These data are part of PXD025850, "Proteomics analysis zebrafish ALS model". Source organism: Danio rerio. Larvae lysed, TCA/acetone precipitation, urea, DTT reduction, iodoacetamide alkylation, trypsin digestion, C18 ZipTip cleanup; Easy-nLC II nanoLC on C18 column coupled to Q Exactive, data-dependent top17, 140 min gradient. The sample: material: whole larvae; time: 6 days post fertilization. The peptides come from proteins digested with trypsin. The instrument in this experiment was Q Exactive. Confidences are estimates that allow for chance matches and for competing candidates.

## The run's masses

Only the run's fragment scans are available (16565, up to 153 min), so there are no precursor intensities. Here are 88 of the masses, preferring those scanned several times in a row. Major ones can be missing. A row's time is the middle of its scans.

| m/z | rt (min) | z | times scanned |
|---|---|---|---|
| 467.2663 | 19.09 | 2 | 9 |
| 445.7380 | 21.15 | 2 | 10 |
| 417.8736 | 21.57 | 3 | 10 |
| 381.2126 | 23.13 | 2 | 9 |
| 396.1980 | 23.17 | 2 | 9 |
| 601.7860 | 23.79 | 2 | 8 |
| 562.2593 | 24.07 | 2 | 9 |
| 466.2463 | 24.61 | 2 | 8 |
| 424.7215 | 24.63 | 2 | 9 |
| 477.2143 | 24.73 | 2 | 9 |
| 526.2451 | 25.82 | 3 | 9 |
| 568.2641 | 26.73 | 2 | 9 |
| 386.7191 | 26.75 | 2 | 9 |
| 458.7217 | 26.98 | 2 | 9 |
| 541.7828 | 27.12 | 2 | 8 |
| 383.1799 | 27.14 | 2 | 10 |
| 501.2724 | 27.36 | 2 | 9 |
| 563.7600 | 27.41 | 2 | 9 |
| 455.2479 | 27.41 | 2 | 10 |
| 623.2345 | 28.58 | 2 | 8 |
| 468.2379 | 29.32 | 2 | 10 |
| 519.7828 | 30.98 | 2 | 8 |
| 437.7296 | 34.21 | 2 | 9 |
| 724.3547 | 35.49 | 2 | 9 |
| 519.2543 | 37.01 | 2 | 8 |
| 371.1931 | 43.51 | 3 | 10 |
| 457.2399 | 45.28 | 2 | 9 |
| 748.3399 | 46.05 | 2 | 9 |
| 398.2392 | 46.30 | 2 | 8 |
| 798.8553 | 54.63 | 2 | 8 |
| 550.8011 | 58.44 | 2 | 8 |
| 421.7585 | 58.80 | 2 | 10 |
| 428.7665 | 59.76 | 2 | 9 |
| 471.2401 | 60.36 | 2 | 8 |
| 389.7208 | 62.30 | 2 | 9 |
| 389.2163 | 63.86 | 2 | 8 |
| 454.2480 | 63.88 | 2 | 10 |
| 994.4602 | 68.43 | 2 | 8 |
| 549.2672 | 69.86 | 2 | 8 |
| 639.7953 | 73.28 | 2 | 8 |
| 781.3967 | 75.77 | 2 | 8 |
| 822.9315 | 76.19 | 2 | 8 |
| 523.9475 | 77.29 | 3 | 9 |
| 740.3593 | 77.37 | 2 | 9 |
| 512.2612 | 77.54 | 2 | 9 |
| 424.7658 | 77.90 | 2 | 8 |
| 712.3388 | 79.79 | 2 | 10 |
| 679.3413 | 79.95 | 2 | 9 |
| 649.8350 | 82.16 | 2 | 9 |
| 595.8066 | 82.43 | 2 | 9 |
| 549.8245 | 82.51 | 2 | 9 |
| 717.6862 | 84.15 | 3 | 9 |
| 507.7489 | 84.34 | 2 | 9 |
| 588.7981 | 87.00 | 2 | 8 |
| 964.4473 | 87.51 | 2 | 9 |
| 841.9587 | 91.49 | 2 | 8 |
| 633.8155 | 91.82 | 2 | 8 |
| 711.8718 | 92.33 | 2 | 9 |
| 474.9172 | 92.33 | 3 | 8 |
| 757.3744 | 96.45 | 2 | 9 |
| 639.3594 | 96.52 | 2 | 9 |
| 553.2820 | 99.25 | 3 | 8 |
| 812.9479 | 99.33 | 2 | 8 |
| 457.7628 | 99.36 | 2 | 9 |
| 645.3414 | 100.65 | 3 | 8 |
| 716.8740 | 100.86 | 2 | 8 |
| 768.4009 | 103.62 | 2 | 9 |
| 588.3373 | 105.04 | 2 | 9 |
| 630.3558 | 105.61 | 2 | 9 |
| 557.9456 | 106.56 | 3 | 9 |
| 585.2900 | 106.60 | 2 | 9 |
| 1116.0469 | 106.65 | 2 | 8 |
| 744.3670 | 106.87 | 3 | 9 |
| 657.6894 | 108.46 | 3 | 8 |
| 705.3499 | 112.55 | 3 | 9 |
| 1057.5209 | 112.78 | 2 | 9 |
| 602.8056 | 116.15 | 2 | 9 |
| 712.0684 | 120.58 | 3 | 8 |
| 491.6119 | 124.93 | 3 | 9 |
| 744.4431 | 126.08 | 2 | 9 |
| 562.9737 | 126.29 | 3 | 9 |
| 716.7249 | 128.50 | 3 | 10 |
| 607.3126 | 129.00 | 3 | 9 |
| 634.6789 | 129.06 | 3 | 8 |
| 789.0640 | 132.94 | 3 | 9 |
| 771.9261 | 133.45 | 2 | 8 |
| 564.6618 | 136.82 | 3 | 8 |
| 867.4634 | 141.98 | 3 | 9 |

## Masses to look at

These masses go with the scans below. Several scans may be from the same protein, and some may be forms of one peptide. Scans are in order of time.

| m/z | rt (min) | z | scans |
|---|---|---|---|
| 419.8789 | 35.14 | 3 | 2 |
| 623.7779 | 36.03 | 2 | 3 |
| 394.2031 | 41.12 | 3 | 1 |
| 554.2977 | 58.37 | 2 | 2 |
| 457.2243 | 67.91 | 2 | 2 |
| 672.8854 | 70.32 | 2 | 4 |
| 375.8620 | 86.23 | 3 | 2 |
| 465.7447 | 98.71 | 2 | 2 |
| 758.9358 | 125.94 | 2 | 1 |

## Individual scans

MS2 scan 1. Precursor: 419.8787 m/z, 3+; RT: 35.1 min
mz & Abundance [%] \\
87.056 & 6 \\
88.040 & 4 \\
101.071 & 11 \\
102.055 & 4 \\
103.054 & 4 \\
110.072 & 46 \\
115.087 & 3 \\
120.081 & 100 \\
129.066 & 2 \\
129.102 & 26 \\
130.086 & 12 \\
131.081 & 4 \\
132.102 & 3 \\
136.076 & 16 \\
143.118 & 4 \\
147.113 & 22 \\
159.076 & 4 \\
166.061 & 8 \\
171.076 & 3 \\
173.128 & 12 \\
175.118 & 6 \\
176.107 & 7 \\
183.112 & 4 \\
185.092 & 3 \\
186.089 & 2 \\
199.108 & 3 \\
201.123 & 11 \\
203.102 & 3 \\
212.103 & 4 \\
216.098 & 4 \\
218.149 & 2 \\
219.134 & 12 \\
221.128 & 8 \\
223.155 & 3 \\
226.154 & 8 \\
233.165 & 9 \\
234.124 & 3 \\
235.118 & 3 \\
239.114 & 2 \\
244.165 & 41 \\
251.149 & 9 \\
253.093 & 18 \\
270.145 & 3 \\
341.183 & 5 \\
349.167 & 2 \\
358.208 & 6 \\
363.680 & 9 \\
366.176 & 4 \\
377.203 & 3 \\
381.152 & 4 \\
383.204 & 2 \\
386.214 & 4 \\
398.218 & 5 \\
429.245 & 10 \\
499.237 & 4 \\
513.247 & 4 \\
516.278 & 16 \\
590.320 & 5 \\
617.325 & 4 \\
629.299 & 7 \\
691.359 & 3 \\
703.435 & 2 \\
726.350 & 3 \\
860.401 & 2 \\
First choice: FIHDQTSANPK
Confidence: very strong
Source protein: Tricarboxylate transport protein B, mitochondrial (slc25a1b, F1R4U0)
Fragment annotation: 87.056 = immonium N, 88.040 = immonium D, 101.071 = immonium Q, 110.072 = immonium H, 120.081 = immonium F, 129.102 = y1-H2O, 130.086 = y1-NH3, 131.081 = internal SA-CO, 147.113 = y1, 159.076 = internal SA, 186.089 = internal AN, 212.103 = internal NP, 223.155 = internal IH-CO, 226.154 = y2-H2O, 233.165 = a2, 244.165 = y2, 251.149 = internal IH, 253.093 = internal HD, 341.183 = y3-NH3, 358.208 = y3, 366.176 = internal IHD, 381.152 = internal HDQ, 398.218 = b3, 429.245 = y4, 499.237 = y9++, 513.247 = b4, 516.278 = y5, 617.325 = y6

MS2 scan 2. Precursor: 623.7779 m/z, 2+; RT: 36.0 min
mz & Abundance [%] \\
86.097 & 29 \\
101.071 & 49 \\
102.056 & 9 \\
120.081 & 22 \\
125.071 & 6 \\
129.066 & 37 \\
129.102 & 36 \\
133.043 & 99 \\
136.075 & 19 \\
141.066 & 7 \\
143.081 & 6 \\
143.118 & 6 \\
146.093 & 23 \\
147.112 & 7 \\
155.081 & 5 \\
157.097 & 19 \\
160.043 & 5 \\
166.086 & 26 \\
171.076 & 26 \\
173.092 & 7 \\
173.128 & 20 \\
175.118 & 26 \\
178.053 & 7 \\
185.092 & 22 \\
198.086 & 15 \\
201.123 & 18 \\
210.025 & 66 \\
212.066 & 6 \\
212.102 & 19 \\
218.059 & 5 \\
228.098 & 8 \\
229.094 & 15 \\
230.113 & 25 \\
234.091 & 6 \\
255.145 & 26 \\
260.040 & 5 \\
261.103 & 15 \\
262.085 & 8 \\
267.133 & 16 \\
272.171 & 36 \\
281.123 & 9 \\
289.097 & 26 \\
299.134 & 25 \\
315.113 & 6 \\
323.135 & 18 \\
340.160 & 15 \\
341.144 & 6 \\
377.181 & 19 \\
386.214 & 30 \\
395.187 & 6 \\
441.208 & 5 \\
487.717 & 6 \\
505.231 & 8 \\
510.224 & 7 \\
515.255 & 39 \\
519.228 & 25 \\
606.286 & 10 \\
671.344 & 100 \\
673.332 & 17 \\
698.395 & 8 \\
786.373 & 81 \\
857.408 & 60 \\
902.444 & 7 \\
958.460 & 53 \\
First choice: AGC(cam)TADGVENPR
Confidence: very strong
Source protein: Integrin beta (itgb1b.2, Q19U09)
Fragment annotation: 101.071 = a2, 102.056 = immonium E, 129.066 = b2, 129.102 = internal GV-CO, 133.043 = immonium C(cam), 155.081 = internal TA-H2O, 157.097 = internal GV, 173.092 = internal TA, 175.118 = y1, 212.102 = internal NP, 218.059 = internal GC(cam), 234.091 = internal C(cam)T-CO, 255.145 = y2-NH3, 261.103 = a3, 262.085 = internal C(cam)T, 272.171 = y2, 289.097 = b3, 323.135 = internal ENP-H2O, 341.144 = internal ENP, 386.214 = y3, 515.255 = y4, 671.344 = y6, 786.373 = y7, 857.408 = y8, 958.460 = y9

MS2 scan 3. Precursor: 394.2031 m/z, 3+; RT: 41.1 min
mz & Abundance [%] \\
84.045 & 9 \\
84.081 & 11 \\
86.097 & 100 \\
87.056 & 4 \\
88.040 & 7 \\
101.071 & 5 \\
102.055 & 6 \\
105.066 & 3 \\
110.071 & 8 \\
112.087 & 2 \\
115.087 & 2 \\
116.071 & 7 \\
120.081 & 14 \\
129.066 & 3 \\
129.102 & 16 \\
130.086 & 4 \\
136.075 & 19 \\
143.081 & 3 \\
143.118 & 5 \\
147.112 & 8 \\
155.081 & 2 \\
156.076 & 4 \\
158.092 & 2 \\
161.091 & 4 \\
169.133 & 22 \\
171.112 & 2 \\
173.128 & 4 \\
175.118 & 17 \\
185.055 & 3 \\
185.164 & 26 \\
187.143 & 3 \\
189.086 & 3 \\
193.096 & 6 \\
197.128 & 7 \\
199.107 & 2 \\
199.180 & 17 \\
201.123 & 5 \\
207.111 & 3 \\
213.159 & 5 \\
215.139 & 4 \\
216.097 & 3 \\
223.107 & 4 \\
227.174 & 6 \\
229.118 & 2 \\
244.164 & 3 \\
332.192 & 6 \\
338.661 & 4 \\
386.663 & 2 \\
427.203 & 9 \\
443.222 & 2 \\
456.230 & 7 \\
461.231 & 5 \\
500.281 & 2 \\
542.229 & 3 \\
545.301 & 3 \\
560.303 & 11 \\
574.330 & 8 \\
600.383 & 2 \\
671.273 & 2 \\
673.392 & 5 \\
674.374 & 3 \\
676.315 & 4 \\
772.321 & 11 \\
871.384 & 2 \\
First choice: LVPVTEDHDR
Confidence: very strong
Source protein: Flavin reductase (NADPH) (blvrb, A0A8M1N0W6)
Fragment annotation: 84.045 = immonium E-H2O, 86.097 = immonium L/I, 88.040 = immonium D, 102.055 = immonium E, 110.071 = immonium H, 112.087 = immonium R-NH3, 158.092 = y1-NH3, 175.118 = y1, 185.164 = a2, 213.159 = b2, 386.663 = y6++, 427.203 = y3, 542.229 = y4, 671.273 = y5, 772.321 = y6, 871.384 = y7

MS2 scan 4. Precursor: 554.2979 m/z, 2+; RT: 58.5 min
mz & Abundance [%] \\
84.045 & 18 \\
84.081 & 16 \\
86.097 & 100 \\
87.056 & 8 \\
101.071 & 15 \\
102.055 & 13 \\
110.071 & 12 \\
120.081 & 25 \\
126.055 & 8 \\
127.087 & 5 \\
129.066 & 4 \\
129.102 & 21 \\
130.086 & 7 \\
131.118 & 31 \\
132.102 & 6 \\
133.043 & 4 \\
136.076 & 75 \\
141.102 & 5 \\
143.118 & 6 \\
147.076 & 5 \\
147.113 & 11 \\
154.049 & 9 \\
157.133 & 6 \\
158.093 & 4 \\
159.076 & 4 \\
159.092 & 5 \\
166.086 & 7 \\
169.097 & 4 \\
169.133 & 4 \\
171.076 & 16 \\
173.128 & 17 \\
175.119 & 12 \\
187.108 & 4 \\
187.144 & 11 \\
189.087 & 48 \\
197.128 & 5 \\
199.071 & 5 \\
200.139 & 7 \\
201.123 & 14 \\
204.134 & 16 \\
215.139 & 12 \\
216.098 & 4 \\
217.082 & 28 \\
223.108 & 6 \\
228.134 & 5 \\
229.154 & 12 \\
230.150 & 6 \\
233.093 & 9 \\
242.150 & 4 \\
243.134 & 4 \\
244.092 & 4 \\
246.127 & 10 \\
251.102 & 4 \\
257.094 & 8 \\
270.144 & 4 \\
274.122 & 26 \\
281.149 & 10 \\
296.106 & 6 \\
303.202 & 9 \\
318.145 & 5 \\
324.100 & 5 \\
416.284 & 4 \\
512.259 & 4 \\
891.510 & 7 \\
First choice: SESSSLTLVGK
Confidence: very strong
Source protein: Vesicle-fusing ATPase (nsfa, A0A8M9PEX3)
Fragment annotation: 84.045 = immonium E-H2O, 84.081 = immonium K-NH3, 86.097 = immonium L/I, 102.055 = immonium E, 129.102 = y1-H2O, 130.086 = y1-NH3, 147.113 = y1, 187.108 = y2-NH3, 189.087 = a2, 199.071 = b2-H2O, 204.134 = y2, 217.082 = b2, 303.202 = y3, 416.284 = y4, 891.510 = y9

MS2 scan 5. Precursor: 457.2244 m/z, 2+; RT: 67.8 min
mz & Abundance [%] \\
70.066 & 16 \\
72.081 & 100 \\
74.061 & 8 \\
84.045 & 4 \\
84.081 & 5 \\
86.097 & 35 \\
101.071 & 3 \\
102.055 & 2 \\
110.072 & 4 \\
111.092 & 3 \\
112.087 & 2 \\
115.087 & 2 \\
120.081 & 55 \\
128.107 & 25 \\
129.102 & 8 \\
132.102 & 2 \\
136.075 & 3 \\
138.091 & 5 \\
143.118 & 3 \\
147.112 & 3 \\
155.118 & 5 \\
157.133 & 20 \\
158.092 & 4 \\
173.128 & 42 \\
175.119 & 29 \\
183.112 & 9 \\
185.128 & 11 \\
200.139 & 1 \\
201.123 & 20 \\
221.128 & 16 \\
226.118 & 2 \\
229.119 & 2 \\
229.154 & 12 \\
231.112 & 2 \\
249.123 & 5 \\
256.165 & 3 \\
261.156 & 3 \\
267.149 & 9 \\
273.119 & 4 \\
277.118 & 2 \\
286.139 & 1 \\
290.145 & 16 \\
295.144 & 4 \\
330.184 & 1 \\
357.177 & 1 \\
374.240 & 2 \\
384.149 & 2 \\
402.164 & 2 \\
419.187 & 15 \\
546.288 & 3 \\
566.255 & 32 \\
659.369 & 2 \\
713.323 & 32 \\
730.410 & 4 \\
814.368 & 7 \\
First choice: VTFFEDR
Confidence: very strong
Source protein: Crystallin, gamma M2d10 (crygm2d10, A8E4S8)
Fragment annotation: 72.081 = immonium V, 74.061 = immonium T, 84.045 = immonium E-H2O, 102.055 = immonium E, 112.087 = immonium R-NH3, 120.081 = immonium F, 158.092 = y1-NH3, 173.128 = a2, 175.119 = y1, 183.112 = b2-H2O, 201.123 = b2, 221.128 = internal TF-CO, 231.112 = internal TF-H2O, 249.123 = internal TF, 267.149 = internal FF-CO, 273.119 = y2-NH3, 277.118 = internal FE, 290.145 = y2, 295.144 = internal FF, 330.184 = b3-H2O, 402.164 = y3-NH3, 419.187 = y3, 566.255 = y4, 713.323 = y5, 814.368 = y6

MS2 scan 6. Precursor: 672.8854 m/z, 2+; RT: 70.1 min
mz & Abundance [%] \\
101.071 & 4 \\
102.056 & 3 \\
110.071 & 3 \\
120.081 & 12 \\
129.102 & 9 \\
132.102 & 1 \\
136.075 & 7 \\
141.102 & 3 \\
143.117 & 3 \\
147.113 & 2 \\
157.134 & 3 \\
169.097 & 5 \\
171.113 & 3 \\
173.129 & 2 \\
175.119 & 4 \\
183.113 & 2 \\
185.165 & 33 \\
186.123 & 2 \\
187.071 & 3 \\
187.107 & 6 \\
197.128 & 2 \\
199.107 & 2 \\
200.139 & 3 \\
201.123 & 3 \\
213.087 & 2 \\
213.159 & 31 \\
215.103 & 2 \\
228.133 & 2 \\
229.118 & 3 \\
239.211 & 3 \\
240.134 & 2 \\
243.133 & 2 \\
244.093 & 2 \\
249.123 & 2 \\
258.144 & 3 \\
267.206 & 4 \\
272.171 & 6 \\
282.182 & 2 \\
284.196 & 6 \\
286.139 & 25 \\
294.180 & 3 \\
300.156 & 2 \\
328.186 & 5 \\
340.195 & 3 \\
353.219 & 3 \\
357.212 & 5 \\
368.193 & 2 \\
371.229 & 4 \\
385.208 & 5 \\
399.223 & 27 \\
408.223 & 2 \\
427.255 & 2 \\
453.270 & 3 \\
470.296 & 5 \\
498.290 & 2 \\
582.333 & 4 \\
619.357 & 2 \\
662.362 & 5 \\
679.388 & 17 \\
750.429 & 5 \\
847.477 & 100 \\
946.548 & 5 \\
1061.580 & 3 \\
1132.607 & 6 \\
First choice: VLREPVYVDVR
Confidence: moderate
Source protein: Zona pellucida sperm-binding protein 4 (zp2.2, Q98SS0), if the peptide is right
Fragment annotation: 102.056 = immonium E, 136.075 = immonium Y, 175.119 = y1, 185.165 = a2, 187.107 = internal VD-CO, 197.128 = internal PV, 213.159 = b2, 215.103 = internal VD, 847.477 = y7, 1132.607 = y9

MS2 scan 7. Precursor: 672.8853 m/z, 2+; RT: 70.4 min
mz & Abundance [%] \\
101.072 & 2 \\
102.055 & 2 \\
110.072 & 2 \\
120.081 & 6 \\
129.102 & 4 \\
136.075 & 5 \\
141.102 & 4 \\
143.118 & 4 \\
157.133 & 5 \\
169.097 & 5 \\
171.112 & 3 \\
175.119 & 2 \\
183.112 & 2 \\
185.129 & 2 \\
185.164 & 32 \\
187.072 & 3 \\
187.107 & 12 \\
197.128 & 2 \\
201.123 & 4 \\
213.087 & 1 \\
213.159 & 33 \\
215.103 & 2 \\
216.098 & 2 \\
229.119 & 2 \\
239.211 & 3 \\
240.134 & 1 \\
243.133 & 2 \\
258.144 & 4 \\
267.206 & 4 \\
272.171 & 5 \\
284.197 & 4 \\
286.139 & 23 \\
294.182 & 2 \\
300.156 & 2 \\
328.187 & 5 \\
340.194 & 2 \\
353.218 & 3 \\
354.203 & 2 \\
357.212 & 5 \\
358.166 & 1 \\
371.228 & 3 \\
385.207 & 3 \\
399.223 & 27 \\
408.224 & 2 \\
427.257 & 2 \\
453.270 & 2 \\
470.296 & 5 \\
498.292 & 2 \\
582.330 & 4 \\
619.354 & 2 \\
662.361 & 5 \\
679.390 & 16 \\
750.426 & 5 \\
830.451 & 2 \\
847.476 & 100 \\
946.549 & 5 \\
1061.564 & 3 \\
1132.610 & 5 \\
First choice: VLREPVYVDVR
Confidence: strong
Source protein: Zona pellucida sperm-binding protein 4 (zp2.2, Q98SS0)
Fragment annotation: 102.055 = immonium E, 136.075 = immonium Y, 175.119 = y1, 185.164 = a2, 187.107 = internal VD-CO, 197.128 = internal PV, 213.159 = b2, 215.103 = internal VD, 1132.610 = y9

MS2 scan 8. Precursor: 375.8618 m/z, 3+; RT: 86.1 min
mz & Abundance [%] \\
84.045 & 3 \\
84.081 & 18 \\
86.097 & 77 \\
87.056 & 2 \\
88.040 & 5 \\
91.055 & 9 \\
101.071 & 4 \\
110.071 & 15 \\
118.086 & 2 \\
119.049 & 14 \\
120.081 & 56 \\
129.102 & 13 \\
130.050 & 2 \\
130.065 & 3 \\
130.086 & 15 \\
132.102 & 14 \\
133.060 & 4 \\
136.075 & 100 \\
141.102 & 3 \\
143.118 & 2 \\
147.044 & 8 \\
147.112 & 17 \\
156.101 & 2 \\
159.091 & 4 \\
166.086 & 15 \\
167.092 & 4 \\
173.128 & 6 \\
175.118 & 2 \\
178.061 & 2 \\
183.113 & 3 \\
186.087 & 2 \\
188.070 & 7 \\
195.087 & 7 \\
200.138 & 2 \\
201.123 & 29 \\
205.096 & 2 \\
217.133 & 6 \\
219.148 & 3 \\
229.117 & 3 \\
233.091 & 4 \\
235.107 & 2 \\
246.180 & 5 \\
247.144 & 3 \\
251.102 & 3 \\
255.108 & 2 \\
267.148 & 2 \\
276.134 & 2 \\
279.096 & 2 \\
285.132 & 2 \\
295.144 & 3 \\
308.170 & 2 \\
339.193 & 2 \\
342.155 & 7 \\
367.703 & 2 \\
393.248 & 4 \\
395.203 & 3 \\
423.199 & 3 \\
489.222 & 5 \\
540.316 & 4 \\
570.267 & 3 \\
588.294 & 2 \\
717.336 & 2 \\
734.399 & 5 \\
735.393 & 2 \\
First choice: YDLGHFFVK
Confidence: very strong
Source protein: Flavin reductase (NADPH) (blvrb, A0A8M1N0W6)
Fragment annotation: 84.081 = immonium K-NH3, 86.097 = immonium L/I, 88.040 = immonium D, 110.071 = immonium H, 120.081 = immonium F, 129.102 = y1-H2O, 130.086 = y1-NH3, 136.075 = immonium Y, 147.112 = y1, 167.092 = internal GH-CO, 195.087 = internal GH, 201.123 = internal DL-CO, 219.148 = internal FV-CO, 229.117 = internal DL, 246.180 = y2, 247.144 = internal FV, 251.102 = a2, 267.148 = internal FF-CO, 279.096 = b2, 285.132 = internal HF, 295.144 = internal FF, 308.170 = internal LGH, 339.193 = y5++, 342.155 = internal GHF, 367.703 = y6++, 393.248 = y3, 423.199 = internal DLGH, 489.222 = internal GHFF, 540.316 = y4, 734.399 = y6

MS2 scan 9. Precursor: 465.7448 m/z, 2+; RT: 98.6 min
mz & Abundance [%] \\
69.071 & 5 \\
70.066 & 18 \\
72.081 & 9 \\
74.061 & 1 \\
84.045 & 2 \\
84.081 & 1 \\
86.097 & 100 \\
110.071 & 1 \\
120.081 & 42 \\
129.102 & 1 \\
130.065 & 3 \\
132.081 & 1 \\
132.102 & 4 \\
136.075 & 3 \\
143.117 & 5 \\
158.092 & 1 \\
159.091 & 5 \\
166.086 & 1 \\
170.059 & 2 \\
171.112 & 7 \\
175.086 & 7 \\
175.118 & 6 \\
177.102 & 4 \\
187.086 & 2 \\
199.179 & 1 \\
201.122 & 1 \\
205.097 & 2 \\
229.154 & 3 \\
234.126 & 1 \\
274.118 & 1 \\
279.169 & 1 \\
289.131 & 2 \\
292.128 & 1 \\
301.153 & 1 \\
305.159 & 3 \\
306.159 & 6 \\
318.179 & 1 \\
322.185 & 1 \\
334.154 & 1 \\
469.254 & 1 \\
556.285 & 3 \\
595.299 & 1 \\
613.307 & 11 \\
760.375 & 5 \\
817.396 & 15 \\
First choice: IGFGSFFR
Confidence: very strong
Source protein: Integrin beta (itgb1b.2, Q19U09)
Fragment annotation: 86.097 = immonium L/I, 120.081 = immonium F, 143.117 = a2, 158.092 = y1-NH3, 171.112 = b2, 175.118 = y1, 177.102 = internal GF-CO, 205.097 = internal GF, 274.118 = internal FGS-H2O, 292.128 = internal FGS, 305.159 = y2-NH3, 318.179 = b3, 322.185 = y2, 469.254 = y3, 556.285 = y4, 595.299 = y5-H2O, 613.307 = y5, 760.375 = y6, 817.396 = y7

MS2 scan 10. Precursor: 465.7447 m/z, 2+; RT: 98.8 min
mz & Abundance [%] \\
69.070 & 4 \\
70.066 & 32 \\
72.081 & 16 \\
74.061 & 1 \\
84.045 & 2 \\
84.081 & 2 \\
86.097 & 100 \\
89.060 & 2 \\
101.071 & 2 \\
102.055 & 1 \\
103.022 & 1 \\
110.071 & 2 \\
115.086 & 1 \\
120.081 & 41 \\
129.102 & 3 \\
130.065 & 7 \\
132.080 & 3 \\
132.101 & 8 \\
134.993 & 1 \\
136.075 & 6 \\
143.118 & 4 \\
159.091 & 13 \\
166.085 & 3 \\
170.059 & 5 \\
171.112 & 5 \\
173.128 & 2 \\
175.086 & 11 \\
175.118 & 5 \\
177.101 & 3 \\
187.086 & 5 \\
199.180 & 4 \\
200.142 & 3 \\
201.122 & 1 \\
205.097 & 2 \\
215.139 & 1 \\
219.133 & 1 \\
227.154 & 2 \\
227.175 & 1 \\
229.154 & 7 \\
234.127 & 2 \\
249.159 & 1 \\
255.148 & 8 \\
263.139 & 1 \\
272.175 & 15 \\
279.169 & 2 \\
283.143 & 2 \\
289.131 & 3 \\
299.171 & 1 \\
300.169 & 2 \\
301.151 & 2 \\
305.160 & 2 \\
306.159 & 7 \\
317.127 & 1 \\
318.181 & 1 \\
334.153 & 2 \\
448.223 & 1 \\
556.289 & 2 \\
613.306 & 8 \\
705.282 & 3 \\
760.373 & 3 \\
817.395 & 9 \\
Same precursor as scan 9 and at about the same time. Recurring here: that scan's b2, b3, y1, y4, y5, y6 and y7.
First choice: IGFGSFFR
Confidence: very strong
Source protein: Integrin beta (itgb1b.2, Q19U09)
Fragment annotation: 86.097 = immonium L/I, 120.081 = immonium F, 143.118 = a2, 171.112 = b2, 175.118 = y1, 177.101 = internal GF-CO, 205.097 = internal GF, 300.169 = b3-H2O, 305.160 = y2-NH3, 318.181 = b3, 556.289 = y4, 613.306 = y5, 760.373 = y6, 817.395 = y7

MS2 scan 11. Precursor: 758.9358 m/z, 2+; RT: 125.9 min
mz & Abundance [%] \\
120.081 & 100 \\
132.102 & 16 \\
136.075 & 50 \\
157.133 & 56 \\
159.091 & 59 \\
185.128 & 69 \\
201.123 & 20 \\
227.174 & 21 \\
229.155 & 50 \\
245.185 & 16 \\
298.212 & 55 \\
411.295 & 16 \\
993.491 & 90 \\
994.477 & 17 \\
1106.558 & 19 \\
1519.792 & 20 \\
First choice: LALLLETWISETK
Confidence: strong
Source protein: Beta-1,3-N-acetylglucosaminyltransferase manic fringe (mfng, Q5YB40)
Fragment annotation: 157.133 = a2, 159.091 = immonium W, 185.128 = b2, 201.123 = internal IS, 227.174 = internal LL, 298.212 = b3, 411.295 = b4, 993.491 = y8

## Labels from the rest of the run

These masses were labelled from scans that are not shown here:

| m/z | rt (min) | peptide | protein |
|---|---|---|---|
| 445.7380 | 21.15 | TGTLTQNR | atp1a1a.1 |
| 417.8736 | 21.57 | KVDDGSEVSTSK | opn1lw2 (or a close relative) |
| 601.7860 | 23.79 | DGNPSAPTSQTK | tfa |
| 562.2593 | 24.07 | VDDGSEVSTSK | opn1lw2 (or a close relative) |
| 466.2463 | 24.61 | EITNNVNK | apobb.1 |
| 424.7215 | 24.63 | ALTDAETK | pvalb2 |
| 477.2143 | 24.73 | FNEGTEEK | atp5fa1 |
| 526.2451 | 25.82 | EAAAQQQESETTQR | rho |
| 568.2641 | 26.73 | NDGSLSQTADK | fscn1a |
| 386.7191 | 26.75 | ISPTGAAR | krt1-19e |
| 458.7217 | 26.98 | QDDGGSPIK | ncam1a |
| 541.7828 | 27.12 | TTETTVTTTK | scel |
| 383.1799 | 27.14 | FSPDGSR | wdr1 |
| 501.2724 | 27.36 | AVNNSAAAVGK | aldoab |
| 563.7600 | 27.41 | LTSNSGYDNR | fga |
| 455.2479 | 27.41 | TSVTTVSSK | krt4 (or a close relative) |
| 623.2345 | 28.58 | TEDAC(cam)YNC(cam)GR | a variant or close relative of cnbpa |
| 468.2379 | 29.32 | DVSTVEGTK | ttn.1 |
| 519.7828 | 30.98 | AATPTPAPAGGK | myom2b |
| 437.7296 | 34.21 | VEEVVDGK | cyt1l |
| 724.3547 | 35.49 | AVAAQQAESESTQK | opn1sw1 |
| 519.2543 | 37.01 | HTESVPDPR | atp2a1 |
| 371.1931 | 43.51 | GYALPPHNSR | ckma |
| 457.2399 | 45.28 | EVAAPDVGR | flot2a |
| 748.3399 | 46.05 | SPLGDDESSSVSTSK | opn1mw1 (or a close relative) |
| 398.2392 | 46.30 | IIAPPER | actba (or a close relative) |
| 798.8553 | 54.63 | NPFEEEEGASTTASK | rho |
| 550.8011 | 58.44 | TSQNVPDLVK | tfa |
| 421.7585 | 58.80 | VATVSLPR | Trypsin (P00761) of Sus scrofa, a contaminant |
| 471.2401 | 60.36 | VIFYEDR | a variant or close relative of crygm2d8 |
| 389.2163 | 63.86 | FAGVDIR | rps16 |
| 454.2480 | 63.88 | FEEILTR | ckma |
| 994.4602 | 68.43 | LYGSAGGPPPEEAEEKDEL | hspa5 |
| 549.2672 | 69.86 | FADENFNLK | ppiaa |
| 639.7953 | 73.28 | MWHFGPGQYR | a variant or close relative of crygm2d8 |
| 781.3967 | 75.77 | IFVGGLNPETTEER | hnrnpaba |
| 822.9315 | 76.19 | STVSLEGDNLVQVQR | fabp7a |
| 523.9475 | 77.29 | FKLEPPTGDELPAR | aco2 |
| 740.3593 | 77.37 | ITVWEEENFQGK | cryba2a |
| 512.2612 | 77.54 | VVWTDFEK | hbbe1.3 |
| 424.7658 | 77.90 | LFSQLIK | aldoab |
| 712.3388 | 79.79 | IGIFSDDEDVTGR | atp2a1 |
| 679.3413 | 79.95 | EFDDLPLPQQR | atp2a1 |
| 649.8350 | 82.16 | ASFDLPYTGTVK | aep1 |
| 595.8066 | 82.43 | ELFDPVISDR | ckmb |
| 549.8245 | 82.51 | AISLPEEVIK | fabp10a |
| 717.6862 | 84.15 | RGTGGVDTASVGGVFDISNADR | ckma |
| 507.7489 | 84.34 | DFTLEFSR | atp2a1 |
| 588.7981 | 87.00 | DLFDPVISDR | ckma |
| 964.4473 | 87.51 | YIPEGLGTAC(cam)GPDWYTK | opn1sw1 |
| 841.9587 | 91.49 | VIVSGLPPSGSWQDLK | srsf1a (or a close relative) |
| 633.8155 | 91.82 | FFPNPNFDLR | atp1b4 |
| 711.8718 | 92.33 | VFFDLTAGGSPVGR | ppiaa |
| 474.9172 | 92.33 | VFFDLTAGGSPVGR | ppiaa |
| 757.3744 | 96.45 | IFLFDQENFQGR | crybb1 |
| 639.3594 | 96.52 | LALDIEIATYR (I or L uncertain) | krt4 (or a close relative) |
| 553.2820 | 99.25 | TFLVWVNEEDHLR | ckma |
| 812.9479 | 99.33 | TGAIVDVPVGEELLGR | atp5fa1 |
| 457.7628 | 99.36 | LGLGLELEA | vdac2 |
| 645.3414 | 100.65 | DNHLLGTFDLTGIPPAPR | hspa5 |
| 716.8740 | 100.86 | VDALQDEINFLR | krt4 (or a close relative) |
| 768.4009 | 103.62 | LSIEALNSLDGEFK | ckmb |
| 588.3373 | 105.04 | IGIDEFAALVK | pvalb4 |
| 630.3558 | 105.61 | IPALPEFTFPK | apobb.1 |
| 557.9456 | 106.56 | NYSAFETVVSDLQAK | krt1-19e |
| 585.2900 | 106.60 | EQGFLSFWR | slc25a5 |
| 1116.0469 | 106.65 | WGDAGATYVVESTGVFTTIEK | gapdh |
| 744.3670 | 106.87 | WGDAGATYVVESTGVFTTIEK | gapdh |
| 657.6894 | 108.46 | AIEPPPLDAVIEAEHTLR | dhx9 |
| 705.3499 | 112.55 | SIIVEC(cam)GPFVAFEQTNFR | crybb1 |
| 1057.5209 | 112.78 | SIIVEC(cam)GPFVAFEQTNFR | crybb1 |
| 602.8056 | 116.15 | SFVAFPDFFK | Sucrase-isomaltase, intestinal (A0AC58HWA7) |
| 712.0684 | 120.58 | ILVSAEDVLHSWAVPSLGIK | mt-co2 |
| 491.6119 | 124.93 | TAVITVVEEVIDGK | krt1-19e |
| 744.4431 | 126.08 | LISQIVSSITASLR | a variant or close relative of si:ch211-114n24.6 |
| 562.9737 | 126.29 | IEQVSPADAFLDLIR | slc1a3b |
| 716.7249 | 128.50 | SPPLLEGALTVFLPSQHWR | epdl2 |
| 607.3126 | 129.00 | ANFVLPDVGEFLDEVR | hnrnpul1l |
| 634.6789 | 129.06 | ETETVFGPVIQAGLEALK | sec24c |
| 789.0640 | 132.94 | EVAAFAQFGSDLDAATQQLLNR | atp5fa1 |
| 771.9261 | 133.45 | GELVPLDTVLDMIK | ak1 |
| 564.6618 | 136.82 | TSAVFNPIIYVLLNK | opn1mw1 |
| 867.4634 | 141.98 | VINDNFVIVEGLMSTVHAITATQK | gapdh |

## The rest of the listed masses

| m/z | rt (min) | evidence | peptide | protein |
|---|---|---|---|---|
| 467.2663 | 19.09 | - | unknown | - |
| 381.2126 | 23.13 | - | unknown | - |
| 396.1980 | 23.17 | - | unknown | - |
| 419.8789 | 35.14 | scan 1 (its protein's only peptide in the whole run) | FIHDQTSANPK | slc25a1b (rests on one peptide) |
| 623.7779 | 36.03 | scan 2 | AGC(cam)TADGVENPR | itgb1b.2 |
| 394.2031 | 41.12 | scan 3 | LVPVTEDHDR | blvrb |
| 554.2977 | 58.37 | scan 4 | SESSSLTLVGK | nsfa |
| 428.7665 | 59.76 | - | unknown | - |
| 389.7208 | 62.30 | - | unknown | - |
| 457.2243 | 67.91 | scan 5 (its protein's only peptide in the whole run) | VTFFEDR | crygm2d10 (rests on one peptide) |
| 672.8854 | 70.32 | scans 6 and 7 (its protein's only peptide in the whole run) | VLREPVYVDVR | zp2.2 (rests on one peptide) |
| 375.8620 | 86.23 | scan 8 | YDLGHFFVK | blvrb |
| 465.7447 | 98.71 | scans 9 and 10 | IGFGSFFR | itgb1b.2 |
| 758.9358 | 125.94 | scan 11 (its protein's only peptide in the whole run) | LALLLETWISETK | mfng (rests on one peptide) |

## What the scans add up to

- Scans 2, 9 and 10: 2 peptides of Integrin beta (itgb1b.2, Q19U09). These scans cover residues 67-78 and 176-183 of its 613 residues.
- Scans 3 and 8: 2 peptides of Flavin reductase (NADPH) (blvrb, A0A8M1N0W6). These scans cover residues 126-135 and 180-188 of its 207 residues.